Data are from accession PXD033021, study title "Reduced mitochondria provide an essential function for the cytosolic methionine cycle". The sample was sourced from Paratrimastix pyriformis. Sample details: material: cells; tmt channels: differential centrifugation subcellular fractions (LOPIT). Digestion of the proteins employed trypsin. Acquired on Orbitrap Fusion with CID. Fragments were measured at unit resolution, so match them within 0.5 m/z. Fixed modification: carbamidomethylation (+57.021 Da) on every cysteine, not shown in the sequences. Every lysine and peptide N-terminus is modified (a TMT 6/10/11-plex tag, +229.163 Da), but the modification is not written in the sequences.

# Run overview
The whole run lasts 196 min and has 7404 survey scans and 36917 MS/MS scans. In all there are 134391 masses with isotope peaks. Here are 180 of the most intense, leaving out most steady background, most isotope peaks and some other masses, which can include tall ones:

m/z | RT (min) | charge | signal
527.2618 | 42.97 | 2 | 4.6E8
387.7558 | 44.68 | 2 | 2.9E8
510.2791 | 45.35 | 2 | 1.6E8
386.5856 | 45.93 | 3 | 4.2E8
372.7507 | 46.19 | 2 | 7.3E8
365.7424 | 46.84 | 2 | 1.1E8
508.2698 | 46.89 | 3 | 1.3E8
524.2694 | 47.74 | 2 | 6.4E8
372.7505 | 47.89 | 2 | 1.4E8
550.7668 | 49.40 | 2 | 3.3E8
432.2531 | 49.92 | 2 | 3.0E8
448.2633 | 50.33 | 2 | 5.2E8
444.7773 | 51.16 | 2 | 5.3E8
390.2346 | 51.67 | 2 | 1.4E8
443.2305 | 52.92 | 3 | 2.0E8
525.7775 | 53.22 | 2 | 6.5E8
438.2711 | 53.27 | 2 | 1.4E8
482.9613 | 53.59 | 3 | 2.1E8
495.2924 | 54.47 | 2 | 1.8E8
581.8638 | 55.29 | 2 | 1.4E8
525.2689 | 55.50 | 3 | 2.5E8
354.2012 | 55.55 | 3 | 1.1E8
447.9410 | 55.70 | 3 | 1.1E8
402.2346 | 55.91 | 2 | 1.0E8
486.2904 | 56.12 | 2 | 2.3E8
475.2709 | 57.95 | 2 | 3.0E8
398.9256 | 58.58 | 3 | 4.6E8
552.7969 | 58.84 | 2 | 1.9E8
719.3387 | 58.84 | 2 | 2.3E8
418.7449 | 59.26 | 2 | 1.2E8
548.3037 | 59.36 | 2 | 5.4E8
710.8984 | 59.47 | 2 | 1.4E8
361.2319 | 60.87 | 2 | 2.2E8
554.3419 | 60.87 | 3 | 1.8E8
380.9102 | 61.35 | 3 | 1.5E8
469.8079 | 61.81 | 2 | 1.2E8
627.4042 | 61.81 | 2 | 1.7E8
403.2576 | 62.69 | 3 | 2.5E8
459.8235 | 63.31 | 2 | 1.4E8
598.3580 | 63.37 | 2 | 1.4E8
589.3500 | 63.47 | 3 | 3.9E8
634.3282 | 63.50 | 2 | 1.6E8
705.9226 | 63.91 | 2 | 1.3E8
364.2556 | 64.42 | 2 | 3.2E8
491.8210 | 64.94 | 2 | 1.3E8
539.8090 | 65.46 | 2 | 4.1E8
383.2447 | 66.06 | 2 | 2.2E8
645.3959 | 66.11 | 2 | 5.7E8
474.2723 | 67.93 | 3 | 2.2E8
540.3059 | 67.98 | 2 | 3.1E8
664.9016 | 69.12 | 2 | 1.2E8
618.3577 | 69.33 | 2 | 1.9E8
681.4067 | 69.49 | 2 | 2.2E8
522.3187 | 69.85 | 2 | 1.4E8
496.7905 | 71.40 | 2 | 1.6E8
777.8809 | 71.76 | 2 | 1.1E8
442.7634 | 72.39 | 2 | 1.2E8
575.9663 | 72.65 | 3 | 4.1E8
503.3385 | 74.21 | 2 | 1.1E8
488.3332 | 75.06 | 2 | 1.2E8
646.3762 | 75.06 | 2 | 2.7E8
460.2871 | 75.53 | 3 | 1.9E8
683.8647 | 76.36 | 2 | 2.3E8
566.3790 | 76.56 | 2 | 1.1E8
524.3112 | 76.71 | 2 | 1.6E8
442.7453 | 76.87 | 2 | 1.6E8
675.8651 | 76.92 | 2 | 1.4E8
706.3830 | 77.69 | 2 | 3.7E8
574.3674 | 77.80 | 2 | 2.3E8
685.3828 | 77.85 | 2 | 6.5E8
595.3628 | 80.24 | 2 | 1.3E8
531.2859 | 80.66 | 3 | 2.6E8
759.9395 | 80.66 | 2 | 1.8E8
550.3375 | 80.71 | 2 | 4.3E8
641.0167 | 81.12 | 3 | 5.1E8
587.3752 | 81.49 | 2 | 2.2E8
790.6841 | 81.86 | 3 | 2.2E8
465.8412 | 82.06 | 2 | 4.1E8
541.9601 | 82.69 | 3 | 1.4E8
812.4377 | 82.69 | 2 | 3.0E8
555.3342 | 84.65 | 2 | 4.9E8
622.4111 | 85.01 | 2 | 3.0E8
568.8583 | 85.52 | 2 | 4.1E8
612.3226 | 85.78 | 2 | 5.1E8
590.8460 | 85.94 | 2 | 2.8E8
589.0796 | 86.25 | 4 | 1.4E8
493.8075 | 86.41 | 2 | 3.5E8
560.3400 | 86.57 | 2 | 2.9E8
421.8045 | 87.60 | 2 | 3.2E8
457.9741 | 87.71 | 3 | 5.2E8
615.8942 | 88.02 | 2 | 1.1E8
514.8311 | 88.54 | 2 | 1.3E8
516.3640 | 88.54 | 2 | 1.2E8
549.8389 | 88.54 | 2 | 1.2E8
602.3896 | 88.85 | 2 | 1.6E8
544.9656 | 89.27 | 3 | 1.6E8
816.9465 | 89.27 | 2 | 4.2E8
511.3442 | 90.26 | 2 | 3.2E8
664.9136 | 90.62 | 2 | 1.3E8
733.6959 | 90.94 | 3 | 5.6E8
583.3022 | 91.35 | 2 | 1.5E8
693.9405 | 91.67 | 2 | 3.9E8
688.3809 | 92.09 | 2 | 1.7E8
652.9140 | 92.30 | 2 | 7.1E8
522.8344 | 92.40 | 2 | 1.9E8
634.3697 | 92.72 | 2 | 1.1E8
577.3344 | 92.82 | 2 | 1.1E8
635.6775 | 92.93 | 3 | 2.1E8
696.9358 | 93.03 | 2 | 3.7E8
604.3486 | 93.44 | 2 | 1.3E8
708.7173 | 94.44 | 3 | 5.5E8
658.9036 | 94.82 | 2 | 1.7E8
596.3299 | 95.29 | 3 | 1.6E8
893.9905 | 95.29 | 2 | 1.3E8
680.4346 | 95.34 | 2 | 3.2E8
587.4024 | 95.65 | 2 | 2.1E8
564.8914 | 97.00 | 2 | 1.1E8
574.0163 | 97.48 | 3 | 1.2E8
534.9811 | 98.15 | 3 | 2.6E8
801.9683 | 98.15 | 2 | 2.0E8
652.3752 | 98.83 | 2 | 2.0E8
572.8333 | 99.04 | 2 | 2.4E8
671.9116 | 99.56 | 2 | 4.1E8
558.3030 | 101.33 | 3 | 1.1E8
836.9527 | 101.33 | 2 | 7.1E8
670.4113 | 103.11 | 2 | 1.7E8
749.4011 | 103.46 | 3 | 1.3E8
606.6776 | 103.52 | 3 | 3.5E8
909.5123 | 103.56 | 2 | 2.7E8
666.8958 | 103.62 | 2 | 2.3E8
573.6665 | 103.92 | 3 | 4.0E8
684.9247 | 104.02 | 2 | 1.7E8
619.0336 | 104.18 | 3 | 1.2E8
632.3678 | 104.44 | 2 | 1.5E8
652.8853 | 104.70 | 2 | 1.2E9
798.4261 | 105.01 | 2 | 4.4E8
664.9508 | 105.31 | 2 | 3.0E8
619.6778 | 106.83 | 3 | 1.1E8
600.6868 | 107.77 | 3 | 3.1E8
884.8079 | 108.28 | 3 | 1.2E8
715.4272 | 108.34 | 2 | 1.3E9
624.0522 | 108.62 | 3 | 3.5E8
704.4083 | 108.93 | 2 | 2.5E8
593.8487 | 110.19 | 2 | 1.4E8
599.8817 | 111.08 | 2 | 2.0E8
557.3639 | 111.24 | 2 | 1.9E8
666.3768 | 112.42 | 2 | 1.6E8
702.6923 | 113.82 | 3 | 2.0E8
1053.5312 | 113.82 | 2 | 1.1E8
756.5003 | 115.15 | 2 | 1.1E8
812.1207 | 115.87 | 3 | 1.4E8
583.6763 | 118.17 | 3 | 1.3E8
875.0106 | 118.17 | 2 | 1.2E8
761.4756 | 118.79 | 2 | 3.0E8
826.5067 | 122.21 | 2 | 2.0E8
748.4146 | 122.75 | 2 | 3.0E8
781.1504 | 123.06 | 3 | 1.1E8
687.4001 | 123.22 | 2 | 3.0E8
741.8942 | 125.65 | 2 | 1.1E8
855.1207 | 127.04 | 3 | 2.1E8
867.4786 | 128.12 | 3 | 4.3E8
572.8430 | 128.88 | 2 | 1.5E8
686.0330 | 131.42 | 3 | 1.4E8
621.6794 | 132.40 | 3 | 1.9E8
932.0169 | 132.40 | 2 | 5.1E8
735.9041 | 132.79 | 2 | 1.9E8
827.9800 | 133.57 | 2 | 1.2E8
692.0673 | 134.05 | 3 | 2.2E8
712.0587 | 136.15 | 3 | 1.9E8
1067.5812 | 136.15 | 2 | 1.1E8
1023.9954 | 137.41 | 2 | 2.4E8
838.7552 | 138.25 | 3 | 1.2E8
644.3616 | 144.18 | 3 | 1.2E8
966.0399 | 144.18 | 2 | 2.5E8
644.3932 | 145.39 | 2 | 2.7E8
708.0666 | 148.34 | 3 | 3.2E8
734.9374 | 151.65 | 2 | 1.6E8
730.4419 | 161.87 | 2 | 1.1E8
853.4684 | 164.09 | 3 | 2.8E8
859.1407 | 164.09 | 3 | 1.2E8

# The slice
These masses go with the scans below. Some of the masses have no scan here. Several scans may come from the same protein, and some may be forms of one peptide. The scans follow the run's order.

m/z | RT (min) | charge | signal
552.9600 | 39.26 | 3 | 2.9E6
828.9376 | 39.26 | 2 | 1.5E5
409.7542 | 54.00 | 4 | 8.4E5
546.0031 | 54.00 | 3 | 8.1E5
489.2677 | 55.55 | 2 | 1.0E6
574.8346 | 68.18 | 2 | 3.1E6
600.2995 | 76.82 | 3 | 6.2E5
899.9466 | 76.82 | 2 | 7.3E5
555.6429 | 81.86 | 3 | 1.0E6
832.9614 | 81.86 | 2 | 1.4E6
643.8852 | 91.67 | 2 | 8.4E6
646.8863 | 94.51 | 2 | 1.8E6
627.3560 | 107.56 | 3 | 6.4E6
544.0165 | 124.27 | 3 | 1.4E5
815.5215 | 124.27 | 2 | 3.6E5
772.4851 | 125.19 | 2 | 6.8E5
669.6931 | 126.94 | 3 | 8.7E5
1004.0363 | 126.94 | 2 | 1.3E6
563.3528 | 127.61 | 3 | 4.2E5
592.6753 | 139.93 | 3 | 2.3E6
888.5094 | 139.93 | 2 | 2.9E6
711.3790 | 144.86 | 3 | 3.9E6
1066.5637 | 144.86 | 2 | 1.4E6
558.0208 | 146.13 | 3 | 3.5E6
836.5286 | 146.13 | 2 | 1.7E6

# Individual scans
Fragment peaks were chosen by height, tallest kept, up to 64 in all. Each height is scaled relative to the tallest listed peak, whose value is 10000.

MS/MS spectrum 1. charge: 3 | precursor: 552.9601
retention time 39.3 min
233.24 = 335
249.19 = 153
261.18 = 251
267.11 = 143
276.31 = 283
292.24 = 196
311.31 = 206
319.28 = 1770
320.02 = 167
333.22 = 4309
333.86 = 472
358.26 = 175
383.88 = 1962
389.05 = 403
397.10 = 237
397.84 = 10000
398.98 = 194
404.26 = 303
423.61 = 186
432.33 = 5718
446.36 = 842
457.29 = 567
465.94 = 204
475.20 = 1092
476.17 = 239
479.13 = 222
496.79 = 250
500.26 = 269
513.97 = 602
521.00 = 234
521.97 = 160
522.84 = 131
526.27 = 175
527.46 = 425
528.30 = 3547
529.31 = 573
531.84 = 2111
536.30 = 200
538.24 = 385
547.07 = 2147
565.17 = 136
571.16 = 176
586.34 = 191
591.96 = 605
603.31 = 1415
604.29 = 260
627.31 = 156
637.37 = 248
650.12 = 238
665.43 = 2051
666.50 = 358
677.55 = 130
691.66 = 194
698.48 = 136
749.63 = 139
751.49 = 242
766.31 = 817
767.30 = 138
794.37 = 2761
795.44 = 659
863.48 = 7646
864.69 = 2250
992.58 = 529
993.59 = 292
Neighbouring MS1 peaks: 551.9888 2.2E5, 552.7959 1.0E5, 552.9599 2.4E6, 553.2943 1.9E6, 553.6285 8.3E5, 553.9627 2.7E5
Sequence: QVAHEPYQAQTR, very high, 99%
Source protein: Ubiquitin-activating enzyme E1 1 (PAPYR_7259, A0ABQ8UDI7)
Ions assigned:
397.84 → b5^2+
863.48 → y7
432.33 → y7^2+
333.22 → b4^2+
528.30 → b3
794.37 → b5
547.07 → precursor-H2O^3+
665.43 → b4
383.88 → y6^2+
603.31 → y5
475.20 → y4
446.36 → b6^2+
766.31 → y6
795.44 → b5 iso1
529.31 → b3 iso1
992.58 → y8
666.50 → b4 iso1
404.26 → y3
993.59 → y8 iso1
276.31 → y2
500.26 → a3
604.29 → y5 iso1
496.79 → y8^2+
476.17 → y4 iso1
767.30 → y6 iso1

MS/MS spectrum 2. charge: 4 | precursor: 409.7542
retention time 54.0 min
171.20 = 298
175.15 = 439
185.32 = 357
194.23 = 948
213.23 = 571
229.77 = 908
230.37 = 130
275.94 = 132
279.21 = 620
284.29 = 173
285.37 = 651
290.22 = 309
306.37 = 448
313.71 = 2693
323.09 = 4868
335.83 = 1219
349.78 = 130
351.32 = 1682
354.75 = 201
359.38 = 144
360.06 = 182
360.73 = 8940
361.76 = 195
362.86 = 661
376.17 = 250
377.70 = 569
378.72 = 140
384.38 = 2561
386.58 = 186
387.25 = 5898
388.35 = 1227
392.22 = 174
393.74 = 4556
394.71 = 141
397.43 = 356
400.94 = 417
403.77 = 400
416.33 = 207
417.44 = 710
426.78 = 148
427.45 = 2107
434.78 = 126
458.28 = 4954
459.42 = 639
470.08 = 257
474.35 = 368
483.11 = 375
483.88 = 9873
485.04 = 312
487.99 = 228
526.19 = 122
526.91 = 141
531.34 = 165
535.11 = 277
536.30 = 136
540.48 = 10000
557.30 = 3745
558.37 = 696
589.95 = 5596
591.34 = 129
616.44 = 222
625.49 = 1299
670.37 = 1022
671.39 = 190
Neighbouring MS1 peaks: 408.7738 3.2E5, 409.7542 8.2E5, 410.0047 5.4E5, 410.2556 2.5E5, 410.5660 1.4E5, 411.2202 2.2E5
Sequence: KHEILVAPDR, very high, 99%
Source protein: Dynein light chain roadblock (PAPYR_4000, A0ABQ8URF1)
Ions assigned:
540.48 → b5^2+
483.88 → b4^2+
360.73 → b5^3+
387.25 → y3
589.95 → b6^2+
458.28 → y4
393.74 → b6^3+
557.30 → y5
427.45 → b3^2+
625.49 → b7^2+
388.35 → y3 iso1
335.83 → y6^2+
670.37 → y6
194.23 → y3^2+
229.77 → y4^2+
558.37 → y5 iso1
459.42 → y4 iso1
279.21 → y5^2+
175.15 → y1
290.22 → y2
671.39 → y6 iso1

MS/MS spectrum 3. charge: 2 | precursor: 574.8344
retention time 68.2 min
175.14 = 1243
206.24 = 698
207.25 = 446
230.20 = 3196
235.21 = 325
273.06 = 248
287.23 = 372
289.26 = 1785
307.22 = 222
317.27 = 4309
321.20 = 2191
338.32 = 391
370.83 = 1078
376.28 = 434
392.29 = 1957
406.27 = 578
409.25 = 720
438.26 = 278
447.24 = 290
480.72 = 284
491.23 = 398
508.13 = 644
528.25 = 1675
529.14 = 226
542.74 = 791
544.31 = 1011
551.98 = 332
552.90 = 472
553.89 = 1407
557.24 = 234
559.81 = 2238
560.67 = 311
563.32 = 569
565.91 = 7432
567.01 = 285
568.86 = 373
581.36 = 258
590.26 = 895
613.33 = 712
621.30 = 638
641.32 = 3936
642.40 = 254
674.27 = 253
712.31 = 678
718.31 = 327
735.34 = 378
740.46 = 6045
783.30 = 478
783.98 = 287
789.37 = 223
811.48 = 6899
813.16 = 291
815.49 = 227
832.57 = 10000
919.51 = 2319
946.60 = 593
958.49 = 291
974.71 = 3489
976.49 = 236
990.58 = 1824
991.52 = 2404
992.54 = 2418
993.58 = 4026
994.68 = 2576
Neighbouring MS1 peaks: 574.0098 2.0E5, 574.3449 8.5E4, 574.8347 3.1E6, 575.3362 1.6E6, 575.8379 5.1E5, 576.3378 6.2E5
Sequence: SPNLVAYR, very high, 99%
Source protein: Atrazine chlorohydrolase (PAPYR_8867, A0ABQ8U9P2)
Ions assigned:
832.57 → y7
565.91 → precursor-H2O^2+
811.48 → b6
740.46 → b5
317.27 → b1
641.32 → b4
974.71 → b7
321.20 → y2-NH3
392.29 → y3-NH3
289.26 → a1
528.25 → b3
175.14 → y1
409.25 → y3
621.30 → y5
946.60 → a7
491.23 → y4-NH3
338.32 → y2
735.34 → y6
718.31 → y6-NH3
642.40 → b4 iso1
815.49 → y7-NH3
529.14 → b3 iso1

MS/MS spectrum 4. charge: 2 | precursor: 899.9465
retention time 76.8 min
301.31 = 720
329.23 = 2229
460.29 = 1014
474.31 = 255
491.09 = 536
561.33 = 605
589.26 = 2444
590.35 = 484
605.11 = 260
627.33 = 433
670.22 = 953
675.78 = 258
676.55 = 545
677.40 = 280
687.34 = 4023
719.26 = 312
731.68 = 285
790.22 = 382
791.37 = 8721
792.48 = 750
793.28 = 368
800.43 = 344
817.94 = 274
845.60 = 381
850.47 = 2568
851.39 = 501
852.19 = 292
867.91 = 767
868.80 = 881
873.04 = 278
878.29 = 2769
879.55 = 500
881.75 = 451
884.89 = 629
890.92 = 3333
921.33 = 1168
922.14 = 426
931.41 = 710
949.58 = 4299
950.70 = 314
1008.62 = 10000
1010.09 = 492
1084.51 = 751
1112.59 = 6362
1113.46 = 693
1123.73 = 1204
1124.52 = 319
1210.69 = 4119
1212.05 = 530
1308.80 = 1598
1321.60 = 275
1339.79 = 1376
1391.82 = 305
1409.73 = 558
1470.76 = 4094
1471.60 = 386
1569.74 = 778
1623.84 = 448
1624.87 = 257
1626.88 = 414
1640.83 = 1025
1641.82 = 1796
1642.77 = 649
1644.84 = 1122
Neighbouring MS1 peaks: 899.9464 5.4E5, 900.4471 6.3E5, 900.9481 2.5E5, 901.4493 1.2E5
Sequence: VMESDSAYPVTSQR, very high, 99%
Source protein: Uncharacterized protein (PAPYR_6470, A0ABQ8UKE6)
Ions assigned:
1008.62 → y9
791.37 → b5
1112.59 → b8
949.58 → b7
1210.69 → y11
1470.76 → y13
687.34 → y6
890.92 → precursor-H2O^2+
878.29 → b6
850.47 → y7 or a6
589.26 → b3
329.23 → b1
1308.80 → b10
1339.79 → y12
1123.73 → y10
921.33 → y8
460.29 → b2
670.22 → y12^2+ or y6-NH3
1084.51 → a8
792.48 → b5 iso1
301.31 → a1
931.41 → b7-H2O
1113.46 → b8 iso1
561.33 → a3
1409.73 → b11
676.55 → b4
922.14 → y8 iso1
1471.60 → y13 iso1
950.70 → b7 iso1
1391.82 → b11-H2O
677.40 → b4 iso1
1321.60 → y12-H2O
474.31 → y4-NH3

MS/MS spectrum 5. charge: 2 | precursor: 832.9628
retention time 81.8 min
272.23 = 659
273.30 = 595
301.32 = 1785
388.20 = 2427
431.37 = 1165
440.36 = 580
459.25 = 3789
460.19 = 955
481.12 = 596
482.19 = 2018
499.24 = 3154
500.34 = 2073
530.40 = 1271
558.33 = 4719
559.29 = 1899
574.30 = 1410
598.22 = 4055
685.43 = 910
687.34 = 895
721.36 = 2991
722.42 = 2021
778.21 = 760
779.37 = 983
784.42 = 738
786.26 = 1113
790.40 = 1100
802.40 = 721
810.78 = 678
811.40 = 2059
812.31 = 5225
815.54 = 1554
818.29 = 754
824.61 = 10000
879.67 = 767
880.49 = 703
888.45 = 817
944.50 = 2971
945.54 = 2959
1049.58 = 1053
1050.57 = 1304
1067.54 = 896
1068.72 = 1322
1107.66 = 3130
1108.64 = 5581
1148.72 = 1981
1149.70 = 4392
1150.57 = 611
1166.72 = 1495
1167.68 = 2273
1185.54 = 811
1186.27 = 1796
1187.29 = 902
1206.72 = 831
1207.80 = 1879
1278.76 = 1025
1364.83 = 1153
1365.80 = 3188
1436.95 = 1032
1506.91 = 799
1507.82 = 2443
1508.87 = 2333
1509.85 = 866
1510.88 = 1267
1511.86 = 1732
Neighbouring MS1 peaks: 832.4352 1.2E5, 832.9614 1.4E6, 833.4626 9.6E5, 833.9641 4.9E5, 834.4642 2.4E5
Sequence: ASAVYGTTSVPLNR, very high, 99%
Source protein: Uncharacterized protein (PAPYR_6470, A0ABQ8UKE6)
Ions assigned:
558.33 → b4
598.22 → y5
459.25 → b3
499.24 → y4
1107.66 → y10
721.36 → b5
944.50 → y9
388.20 → b2
482.19 → y4-NH3
559.29 → b4 iso1
301.32 → b1
1166.72 → b10
530.40 → a4
431.37 → a3
1364.83 → y13
1049.58 → b9-H2O
460.19 → b3 iso1
685.43 → y6
1067.54 → b9
1206.72 → y11
778.21 → b6
272.23 → y2-NH3
481.12 → y4-H2O

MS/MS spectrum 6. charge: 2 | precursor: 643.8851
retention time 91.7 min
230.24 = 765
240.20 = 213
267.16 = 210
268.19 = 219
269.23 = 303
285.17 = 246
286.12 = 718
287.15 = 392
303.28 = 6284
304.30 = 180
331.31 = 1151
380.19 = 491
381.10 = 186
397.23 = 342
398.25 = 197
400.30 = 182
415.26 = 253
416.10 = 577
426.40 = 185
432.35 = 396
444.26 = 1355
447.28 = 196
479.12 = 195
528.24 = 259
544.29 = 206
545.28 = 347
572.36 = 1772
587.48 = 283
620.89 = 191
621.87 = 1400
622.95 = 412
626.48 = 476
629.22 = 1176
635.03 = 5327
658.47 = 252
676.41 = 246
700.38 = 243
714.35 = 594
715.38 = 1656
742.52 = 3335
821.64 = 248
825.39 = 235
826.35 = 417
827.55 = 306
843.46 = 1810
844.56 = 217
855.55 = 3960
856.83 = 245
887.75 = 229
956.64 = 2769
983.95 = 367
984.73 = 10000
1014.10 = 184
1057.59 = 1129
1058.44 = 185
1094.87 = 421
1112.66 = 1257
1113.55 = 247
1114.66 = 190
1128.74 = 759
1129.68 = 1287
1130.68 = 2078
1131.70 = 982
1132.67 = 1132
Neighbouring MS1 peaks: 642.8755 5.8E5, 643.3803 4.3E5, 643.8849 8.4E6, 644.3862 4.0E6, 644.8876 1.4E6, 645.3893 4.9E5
Sequence: TLQGLIEQR, very high, 99%
Source protein: Ubiquitin-activating enzyme E1 1 (PAPYR_7259, A0ABQ8UDI7)
Ions assigned:
984.73 → b7
303.28 → y2 or a1
635.03 → precursor-H2O^2+
855.55 → b6
742.52 → b5
956.64 → y8
843.46 → y7
572.36 → b3
715.38 → y6
444.26 → b2
1112.66 → b8
331.31 → b1
286.12 → y2-NH3
826.35 → y7-NH3
432.35 → y3
545.28 → y4
528.24 → y4-NH3
415.26 → y3-NH3
658.47 → y5
1113.55 → b8 iso1
285.17 → y2-H2O
825.39 → y7-H2O
844.56 → y7 iso1
544.29 → a3

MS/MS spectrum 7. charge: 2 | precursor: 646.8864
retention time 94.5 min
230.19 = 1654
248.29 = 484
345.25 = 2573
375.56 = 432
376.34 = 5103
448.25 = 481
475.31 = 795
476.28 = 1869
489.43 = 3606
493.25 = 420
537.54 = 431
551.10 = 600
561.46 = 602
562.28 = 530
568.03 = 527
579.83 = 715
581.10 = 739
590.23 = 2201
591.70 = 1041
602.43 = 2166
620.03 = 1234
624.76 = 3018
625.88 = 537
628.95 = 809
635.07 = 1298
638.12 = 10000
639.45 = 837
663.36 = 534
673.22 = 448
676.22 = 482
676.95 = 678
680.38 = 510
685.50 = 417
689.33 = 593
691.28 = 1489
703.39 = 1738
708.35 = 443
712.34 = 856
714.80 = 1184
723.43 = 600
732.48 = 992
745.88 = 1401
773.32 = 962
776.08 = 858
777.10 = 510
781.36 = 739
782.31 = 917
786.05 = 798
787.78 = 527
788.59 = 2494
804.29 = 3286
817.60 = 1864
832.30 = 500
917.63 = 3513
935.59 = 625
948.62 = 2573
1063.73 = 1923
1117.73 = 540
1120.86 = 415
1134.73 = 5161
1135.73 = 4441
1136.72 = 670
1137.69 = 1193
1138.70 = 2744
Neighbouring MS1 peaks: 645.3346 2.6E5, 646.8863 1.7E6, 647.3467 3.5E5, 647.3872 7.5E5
Sequence: DMNTLLK, very high, 99%
Source protein: Uncharacterized protein (PAPYR_6470, A0ABQ8UKE6)
Ions assigned:
638.12 → precursor-H2O^2+
376.34 → y1
489.43 → y2
917.63 → b6
345.25 → b1
948.62 → y6
590.23 → b3
602.43 → y3
476.28 → b2
817.60 → y5
703.39 → y4
691.28 → b4
663.36 → a4
448.25 → a2
685.50 → y4-H2O

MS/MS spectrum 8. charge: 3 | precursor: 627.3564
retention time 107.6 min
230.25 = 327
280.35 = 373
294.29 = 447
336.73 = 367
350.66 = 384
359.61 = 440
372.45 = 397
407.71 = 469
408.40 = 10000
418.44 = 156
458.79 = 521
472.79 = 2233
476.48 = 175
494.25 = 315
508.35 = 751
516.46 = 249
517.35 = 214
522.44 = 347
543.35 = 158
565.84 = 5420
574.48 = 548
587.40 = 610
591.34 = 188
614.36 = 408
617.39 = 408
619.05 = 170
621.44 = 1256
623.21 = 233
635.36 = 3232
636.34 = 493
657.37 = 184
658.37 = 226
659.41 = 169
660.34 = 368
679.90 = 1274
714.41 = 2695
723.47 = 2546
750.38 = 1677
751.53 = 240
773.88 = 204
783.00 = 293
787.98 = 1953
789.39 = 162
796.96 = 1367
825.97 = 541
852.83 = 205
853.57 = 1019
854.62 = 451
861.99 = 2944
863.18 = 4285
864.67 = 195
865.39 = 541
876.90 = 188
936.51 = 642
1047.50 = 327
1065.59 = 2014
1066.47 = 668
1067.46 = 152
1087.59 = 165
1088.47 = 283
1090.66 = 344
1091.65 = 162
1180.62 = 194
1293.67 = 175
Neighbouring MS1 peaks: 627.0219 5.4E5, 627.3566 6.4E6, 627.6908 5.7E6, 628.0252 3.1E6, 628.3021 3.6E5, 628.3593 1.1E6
Sequence: KLDEADDLSFLR, very high, 99%
Source protein: Dynein light chain roadblock (PAPYR_4000, A0ABQ8URF1)
Ions assigned:
408.40 → b3^2+
565.84 → b6^2+
635.36 → y5
714.41 → b9-H2O^2+
723.47 → b9^2+
472.79 → b4^2+
1065.59 → y9
787.98 → b10-H2O^2+
750.38 → y6
796.96 → b10^2+
679.90 → b8^2+
621.44 → precursor-H2O^3+
853.57 → b11^2+
508.35 → b5^2+
1066.47 → y9 iso1
936.51 → y8
587.40 → b1
865.39 → y7
636.34 → y5 iso1
294.29 → b1^2+
614.36 → b7-H2O^2+
617.39 → y5-H2O
350.66 → b2^2+
1047.50 → y9-H2O
751.53 → y6 iso1
1180.62 → y10
1293.67 → y11

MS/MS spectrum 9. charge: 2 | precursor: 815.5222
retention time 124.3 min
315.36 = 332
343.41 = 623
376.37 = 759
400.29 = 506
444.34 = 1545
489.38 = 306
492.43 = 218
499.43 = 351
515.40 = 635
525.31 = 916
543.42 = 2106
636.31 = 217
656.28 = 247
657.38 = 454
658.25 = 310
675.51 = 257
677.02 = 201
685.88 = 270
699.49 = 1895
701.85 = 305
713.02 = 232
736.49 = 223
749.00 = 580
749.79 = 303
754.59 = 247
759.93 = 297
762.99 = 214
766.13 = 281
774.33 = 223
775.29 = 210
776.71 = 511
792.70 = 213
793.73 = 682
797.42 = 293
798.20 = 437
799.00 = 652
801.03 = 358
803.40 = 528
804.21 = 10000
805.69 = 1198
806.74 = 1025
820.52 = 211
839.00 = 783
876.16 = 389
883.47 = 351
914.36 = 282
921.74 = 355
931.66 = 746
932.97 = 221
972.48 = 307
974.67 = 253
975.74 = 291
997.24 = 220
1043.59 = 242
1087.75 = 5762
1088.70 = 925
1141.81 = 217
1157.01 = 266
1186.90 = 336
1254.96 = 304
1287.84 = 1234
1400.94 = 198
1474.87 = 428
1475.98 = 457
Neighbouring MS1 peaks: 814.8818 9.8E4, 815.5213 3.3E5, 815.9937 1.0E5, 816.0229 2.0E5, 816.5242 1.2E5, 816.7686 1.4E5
Sequence: ITVPYQPLLK, high, 90%
Source protein: Piwi-like protein (PAPYR_7411, A0ABQ8UHF4)
Ions assigned:
1087.75 → y7
543.42 → b3
699.49 → y4
444.34 → b2
1287.84 → y9
1088.70 → y7 iso1
525.31 → b3-H2O
376.37 → y1
931.66 → b6
515.40 → a3
343.41 → b1
803.40 → b5
1186.90 → y8
315.36 → a1
489.38 → y2
1254.96 → b9
1141.81 → b8

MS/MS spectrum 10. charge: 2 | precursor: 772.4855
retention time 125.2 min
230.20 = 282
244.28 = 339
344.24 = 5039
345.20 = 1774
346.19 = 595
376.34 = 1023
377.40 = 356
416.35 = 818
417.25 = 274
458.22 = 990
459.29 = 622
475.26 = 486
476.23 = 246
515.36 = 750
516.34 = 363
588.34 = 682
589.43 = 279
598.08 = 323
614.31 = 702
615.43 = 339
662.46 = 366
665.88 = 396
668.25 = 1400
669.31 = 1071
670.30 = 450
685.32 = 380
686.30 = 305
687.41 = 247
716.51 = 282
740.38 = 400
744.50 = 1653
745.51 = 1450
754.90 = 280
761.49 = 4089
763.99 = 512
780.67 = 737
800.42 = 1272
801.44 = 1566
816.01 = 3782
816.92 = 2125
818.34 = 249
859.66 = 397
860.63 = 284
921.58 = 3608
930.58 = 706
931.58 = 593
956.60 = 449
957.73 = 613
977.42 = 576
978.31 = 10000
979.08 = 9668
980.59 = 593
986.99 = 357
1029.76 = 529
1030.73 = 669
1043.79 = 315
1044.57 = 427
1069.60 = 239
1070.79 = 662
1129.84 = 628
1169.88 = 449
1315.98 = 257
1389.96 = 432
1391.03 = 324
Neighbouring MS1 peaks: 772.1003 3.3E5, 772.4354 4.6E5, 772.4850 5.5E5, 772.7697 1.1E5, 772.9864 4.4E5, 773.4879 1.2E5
Sequence: WVVAN[+0.9840]GVLVK, high, 90%
Source protein: Atrazine chlorohydrolase (PAPYR_8867, A0ABQ8U9P2)
Ions assigned:
744.50 → y5
800.42 → b5
376.34 → y1
458.22 → y2-NH3
416.35 → b1
930.58 → y7
614.31 → b3
588.34 → y3
1029.76 → y8
475.26 → y2
956.60 → b7
859.66 → y6
685.32 → b4
377.40 → y1 iso1
615.43 → b3 iso1
589.43 → y3 iso1
417.25 → b1 iso1
1069.60 → b8

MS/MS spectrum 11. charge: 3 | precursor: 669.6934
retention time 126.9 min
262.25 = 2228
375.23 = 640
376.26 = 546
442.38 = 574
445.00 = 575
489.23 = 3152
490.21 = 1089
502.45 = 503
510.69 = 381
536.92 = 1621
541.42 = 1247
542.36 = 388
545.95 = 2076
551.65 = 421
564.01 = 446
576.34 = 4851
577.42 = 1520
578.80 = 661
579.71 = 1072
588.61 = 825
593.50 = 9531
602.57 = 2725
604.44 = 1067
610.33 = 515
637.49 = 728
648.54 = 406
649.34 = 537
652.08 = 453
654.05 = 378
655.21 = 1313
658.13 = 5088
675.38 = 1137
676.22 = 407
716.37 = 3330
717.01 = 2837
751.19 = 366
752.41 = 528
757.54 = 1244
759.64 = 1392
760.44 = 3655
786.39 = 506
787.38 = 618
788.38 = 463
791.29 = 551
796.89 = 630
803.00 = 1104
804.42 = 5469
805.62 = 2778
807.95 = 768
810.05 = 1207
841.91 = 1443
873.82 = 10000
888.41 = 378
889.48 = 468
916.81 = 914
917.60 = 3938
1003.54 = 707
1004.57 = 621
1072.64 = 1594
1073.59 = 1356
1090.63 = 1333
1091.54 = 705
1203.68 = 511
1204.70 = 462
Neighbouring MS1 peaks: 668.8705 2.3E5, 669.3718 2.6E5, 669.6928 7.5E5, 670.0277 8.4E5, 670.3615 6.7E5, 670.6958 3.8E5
Sequence: IVVTDMDSIEVSNLSR, very high, 99%
Source protein: Ubiquitin-activating enzyme E1 1 (PAPYR_7259, A0ABQ8UDI7)
Ions assigned:
873.82 → b14^2+
593.50 → b9-H2O^2+
804.42 → y7
658.13 → b10-H2O^2+
576.34 → y5
716.37 → b11^2+
489.23 → y4
602.57 → b9^2+
262.25 → y2
545.95 → b8^2+
536.92 → b8-H2O^2+
1072.64 → b8-H2O
577.42 → y5 iso1
1073.59 → b8-H2O iso1
1090.63 → b8
541.42 → b3
757.54 → b5
675.38 → y6
490.21 → y4 iso1
807.95 → b13-H2O^2+
1003.54 → b7
1091.54 → b8 iso1
375.23 → y3
442.38 → b2
1203.68 → b9
786.39 → y7-H2O
1204.70 → b9 iso1
676.22 → y6 iso1
542.36 → b3 iso1
888.41 → b6

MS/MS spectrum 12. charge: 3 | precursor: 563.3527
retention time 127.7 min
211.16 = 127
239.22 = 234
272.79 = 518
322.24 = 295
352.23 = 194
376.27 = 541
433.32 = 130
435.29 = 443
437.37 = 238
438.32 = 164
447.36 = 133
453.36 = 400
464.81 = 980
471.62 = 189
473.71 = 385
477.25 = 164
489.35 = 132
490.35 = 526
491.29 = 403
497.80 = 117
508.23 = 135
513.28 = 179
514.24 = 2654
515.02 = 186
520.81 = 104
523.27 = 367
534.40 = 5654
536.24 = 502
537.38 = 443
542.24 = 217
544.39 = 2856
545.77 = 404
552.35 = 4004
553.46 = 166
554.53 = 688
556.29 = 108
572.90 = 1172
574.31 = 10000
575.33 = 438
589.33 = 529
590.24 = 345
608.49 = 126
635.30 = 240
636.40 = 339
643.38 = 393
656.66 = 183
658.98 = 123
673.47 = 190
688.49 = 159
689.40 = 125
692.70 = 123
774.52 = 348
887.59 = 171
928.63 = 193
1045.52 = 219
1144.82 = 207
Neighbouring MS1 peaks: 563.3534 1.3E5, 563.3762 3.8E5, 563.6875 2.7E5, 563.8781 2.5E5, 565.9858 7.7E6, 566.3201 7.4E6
Sequence: LLEM[+15.9949]ITVVPAK, very high, 98%
Source protein: Atrazine chlorohydrolase (PAPYR_8867, A0ABQ8U9P2)
Ions assigned:
552.35 → y8^2+
544.39 → y3
514.24 → b7-H2O^2+
572.90 → b8^2+
464.81 → b6-H2O^2+
376.27 → y1
272.79 → y3^2+
643.38 → y4
473.71 → b6^2+
523.27 → b7^2+
322.24 → y4^2+
1045.52 → b7
1144.82 → b8

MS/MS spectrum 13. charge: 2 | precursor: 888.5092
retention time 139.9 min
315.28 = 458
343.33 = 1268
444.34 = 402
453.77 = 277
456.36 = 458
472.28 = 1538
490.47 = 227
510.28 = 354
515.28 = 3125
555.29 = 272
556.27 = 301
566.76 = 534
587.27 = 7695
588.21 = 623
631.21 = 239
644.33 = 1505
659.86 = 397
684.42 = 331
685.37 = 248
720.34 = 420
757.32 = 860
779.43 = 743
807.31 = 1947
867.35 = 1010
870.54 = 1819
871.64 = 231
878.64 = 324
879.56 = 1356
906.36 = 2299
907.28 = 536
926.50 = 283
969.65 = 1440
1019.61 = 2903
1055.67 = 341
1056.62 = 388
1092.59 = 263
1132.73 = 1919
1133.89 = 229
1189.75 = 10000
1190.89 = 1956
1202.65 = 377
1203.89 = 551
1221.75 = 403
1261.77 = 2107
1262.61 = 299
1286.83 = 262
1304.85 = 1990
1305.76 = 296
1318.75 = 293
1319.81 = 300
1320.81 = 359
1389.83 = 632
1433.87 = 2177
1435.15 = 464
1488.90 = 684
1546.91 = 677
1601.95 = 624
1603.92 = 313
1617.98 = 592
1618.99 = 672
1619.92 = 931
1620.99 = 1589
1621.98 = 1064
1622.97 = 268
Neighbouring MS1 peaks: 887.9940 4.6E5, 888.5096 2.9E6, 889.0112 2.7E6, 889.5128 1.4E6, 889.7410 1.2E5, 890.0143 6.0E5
Sequence: LEDGYVLIEGAVIR, very high, 99%
Source protein: Atrazine chlorohydrolase (PAPYR_8867, A0ABQ8U9P2)
Ions assigned:
1189.75 → y11
587.27 → b3
515.28 → y5
1019.61 → b7
906.36 → b6
1433.87 → y13
1261.77 → b9
1304.85 → y12
1190.89 → y11 iso1
807.31 → b5
1132.73 → y10 or b8
870.54 → y8
472.28 → b2
644.33 → y6 or b4
969.65 → y9
879.56 → precursor-H2O^2+
343.33 → b1
757.32 → y7
779.43 → a5
1488.90 → b12
1389.83 → b11
1601.95 → b13
588.21 → b3 iso1
907.28 → b6 iso1
315.28 → a1
444.34 → a2
878.64 → a6
1319.81 → b10 iso1
1262.61 → b9 iso1
1305.76 → y12 iso1
1318.75 → b10
1286.83 → y12-H2O
871.64 → y8 iso1

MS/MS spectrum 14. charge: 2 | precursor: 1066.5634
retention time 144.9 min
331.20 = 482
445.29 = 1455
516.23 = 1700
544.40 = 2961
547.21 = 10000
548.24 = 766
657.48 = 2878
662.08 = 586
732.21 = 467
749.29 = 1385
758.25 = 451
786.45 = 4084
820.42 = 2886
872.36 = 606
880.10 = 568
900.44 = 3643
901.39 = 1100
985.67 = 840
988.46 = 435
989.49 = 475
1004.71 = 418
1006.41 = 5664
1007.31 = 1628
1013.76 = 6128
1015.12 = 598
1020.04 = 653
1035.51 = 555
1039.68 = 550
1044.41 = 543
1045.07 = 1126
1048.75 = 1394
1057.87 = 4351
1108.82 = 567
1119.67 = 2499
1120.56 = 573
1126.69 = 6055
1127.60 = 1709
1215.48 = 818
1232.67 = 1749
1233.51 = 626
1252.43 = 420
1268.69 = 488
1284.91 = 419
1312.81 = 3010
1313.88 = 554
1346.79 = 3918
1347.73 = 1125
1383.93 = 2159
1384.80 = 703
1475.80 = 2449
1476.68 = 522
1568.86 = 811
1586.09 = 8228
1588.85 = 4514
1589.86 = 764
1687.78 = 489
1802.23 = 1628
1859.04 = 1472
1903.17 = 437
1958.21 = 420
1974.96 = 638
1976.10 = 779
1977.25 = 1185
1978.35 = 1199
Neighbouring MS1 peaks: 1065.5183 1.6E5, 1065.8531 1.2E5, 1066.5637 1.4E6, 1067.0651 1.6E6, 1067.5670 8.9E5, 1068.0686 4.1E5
Sequence: TNVLENLIWASDGSEVR, very high, 99%
Source protein: Atrazine chlorohydrolase (PAPYR_8867, A0ABQ8U9P2)
Ions assigned:
547.21 → y5
1586.09 → b12
1013.76 → b7
1126.69 → b8
1006.41 → y9
1588.85 → y14
1057.87 → precursor-H2O^2+
786.45 → b5
1346.79 → y12
900.44 → b6
1312.81 → b9
544.40 → b3
820.42 → y8
657.48 → b4
1119.67 → y10
1475.80 → y13
1383.93 → b10
1232.67 → y11
1127.60 → b8 iso1
516.23 → a3
1007.31 → y9 iso1
1802.23 → y16
1859.04 → b15
445.29 → b2
749.29 → y7
1347.73 → y12 iso1
901.39 → b6 iso1
985.67 → a7
1568.86 → b12-NH3
548.24 → y5 iso1
1589.86 → y14 iso1
1384.80 → b10 iso1
1233.51 → y11 iso1
1120.56 → y10 iso1
1108.82 → b8-H2O
1313.88 → b9 iso1
1476.68 → y13 iso1
1687.78 → y15
331.20 → b1
989.49 → y9-NH3
988.46 → y9-H2O
1958.21 → b16
1284.91 → a9

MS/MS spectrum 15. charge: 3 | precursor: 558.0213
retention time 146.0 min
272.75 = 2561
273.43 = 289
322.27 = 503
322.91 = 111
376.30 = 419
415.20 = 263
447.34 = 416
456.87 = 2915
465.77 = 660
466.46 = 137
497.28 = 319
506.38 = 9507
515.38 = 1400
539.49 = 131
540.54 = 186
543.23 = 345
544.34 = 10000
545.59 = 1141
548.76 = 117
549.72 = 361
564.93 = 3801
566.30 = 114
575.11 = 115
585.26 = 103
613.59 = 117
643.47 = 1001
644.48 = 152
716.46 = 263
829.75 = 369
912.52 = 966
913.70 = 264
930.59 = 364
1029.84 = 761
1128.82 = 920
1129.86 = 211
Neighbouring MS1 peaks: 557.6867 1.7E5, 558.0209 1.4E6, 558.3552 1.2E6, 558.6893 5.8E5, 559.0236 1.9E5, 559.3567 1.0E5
Against scan 12, this peptide measures about 15.99 Da lighter. Recurring here: scan 12's y1, y3^2+, y4 and y4^2+. Moved by the same mass, divided by the ion's charge: that scan's b6^2+ to 465.77, b7 to 1029.84, b7^2+ to 515.38, b8 to 1128.82, b8^2+ to 564.93.
Sequence: LLEMITVVPAK, very high, 99%
Source protein: Atrazine chlorohydrolase (PAPYR_8867, A0ABQ8U9P2)
Ions assigned:
544.34 → y3 or y8^2+
506.38 → b7-H2O^2+
564.93 → b8^2+
456.87 → b6-H2O^2+
272.75 → y3^2+
515.38 → b7^2+
643.47 → y4
912.52 → b6-H2O
1128.82 → b8
1029.84 → b7
465.77 → b6^2+
322.27 → y4^2+
376.30 → y1
447.34 → y2
930.59 → b6
913.70 → b6-H2O iso1
716.46 → b4
415.20 → b5^2+
1129.86 → b8 iso1
644.48 → y4 iso1

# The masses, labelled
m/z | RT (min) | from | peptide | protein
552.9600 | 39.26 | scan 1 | QVAHEPYQAQTR | Ubiquitin-activating enzyme E1 1 (A0ABQ8UDI7)
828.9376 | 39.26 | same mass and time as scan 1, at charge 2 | QVAHEPYQAQTR | Ubiquitin-activating enzyme E1 1 (A0ABQ8UDI7)
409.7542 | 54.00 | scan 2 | KHEILVAPDR | Dynein light chain roadblock (A0ABQ8URF1)
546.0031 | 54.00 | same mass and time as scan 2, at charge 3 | KHEILVAPDR | Dynein light chain roadblock (A0ABQ8URF1)
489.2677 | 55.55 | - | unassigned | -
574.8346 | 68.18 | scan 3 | SPNLVAYR | Atrazine chlorohydrolase (A0ABQ8U9P2)
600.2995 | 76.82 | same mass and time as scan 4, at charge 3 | VMESDSAYPVTSQR | Uncharacterized protein (A0ABQ8UKE6)
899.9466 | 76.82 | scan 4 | VMESDSAYPVTSQR | Uncharacterized protein (A0ABQ8UKE6)
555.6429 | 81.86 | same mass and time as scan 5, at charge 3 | ASAVYGTTSVPLNR | Uncharacterized protein (A0ABQ8UKE6)
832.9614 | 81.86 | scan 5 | ASAVYGTTSVPLNR | Uncharacterized protein (A0ABQ8UKE6)
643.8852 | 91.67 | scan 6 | TLQGLIEQR | Ubiquitin-activating enzyme E1 1 (A0ABQ8UDI7)
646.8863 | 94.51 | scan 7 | DMNTLLK | Uncharacterized protein (A0ABQ8UKE6)
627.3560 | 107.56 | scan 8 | KLDEADDLSFLR | Dynein light chain roadblock (A0ABQ8URF1)
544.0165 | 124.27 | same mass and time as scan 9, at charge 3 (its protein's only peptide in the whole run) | ITVPYQPLLK | Piwi-like protein (A0ABQ8UHF4) (rests on one peptide)
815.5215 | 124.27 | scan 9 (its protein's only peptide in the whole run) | ITVPYQPLLK | Piwi-like protein (A0ABQ8UHF4) (rests on one peptide)
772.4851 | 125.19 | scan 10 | WVVAN[+0.9840]GVLVK | Atrazine chlorohydrolase (A0ABQ8U9P2)
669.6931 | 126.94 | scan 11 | IVVTDMDSIEVSNLSR | Ubiquitin-activating enzyme E1 1 (A0ABQ8UDI7)
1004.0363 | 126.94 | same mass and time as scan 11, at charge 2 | IVVTDMDSIEVSNLSR | Ubiquitin-activating enzyme E1 1 (A0ABQ8UDI7)
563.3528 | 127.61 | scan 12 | LLEM[+15.9949]ITVVPAK | Atrazine chlorohydrolase (A0ABQ8U9P2)
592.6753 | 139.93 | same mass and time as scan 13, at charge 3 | LEDGYVLIEGAVIR | Atrazine chlorohydrolase (A0ABQ8U9P2)
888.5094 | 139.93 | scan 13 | LEDGYVLIEGAVIR | Atrazine chlorohydrolase (A0ABQ8U9P2)
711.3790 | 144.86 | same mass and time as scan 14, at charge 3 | TNVLENLIWASDGSEVR | Atrazine chlorohydrolase (A0ABQ8U9P2)
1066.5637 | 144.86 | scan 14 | TNVLENLIWASDGSEVR | Atrazine chlorohydrolase (A0ABQ8U9P2)
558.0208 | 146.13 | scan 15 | LLEMITVVPAK | Atrazine chlorohydrolase (A0ABQ8U9P2)
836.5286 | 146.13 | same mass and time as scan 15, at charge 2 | LLEMITVVPAK | Atrazine chlorohydrolase (A0ABQ8U9P2)

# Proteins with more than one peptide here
- Scans 1, 6 and 11: 3 peptides of Ubiquitin-activating enzyme E1 1 (PAPYR_7259, A0ABQ8UDI7). These scans cover residues 269-280, 555-570 and 1206-1214 of its 1390 residues.
- Scans 2 and 8: 2 peptides of Dynein light chain roadblock (PAPYR_4000, A0ABQ8URF1). These scans cover residues 59-70 and 75-84 of its 96 residues.
- Scans 3, 10, 12, 13, 14 and 15: 5 peptides of Atrazine chlorohydrolase (PAPYR_8867, A0ABQ8U9P2). These scans cover residues 53-66, 162-169, 407-417 and 450-476 of its 518 residues.
- Scans 4, 5 and 7: 3 peptides of Uncharacterized protein (PAPYR_6470, A0ABQ8UKE6). These scans cover residues 147-160, 165-171 and 1245-1258 of its 1596 residues.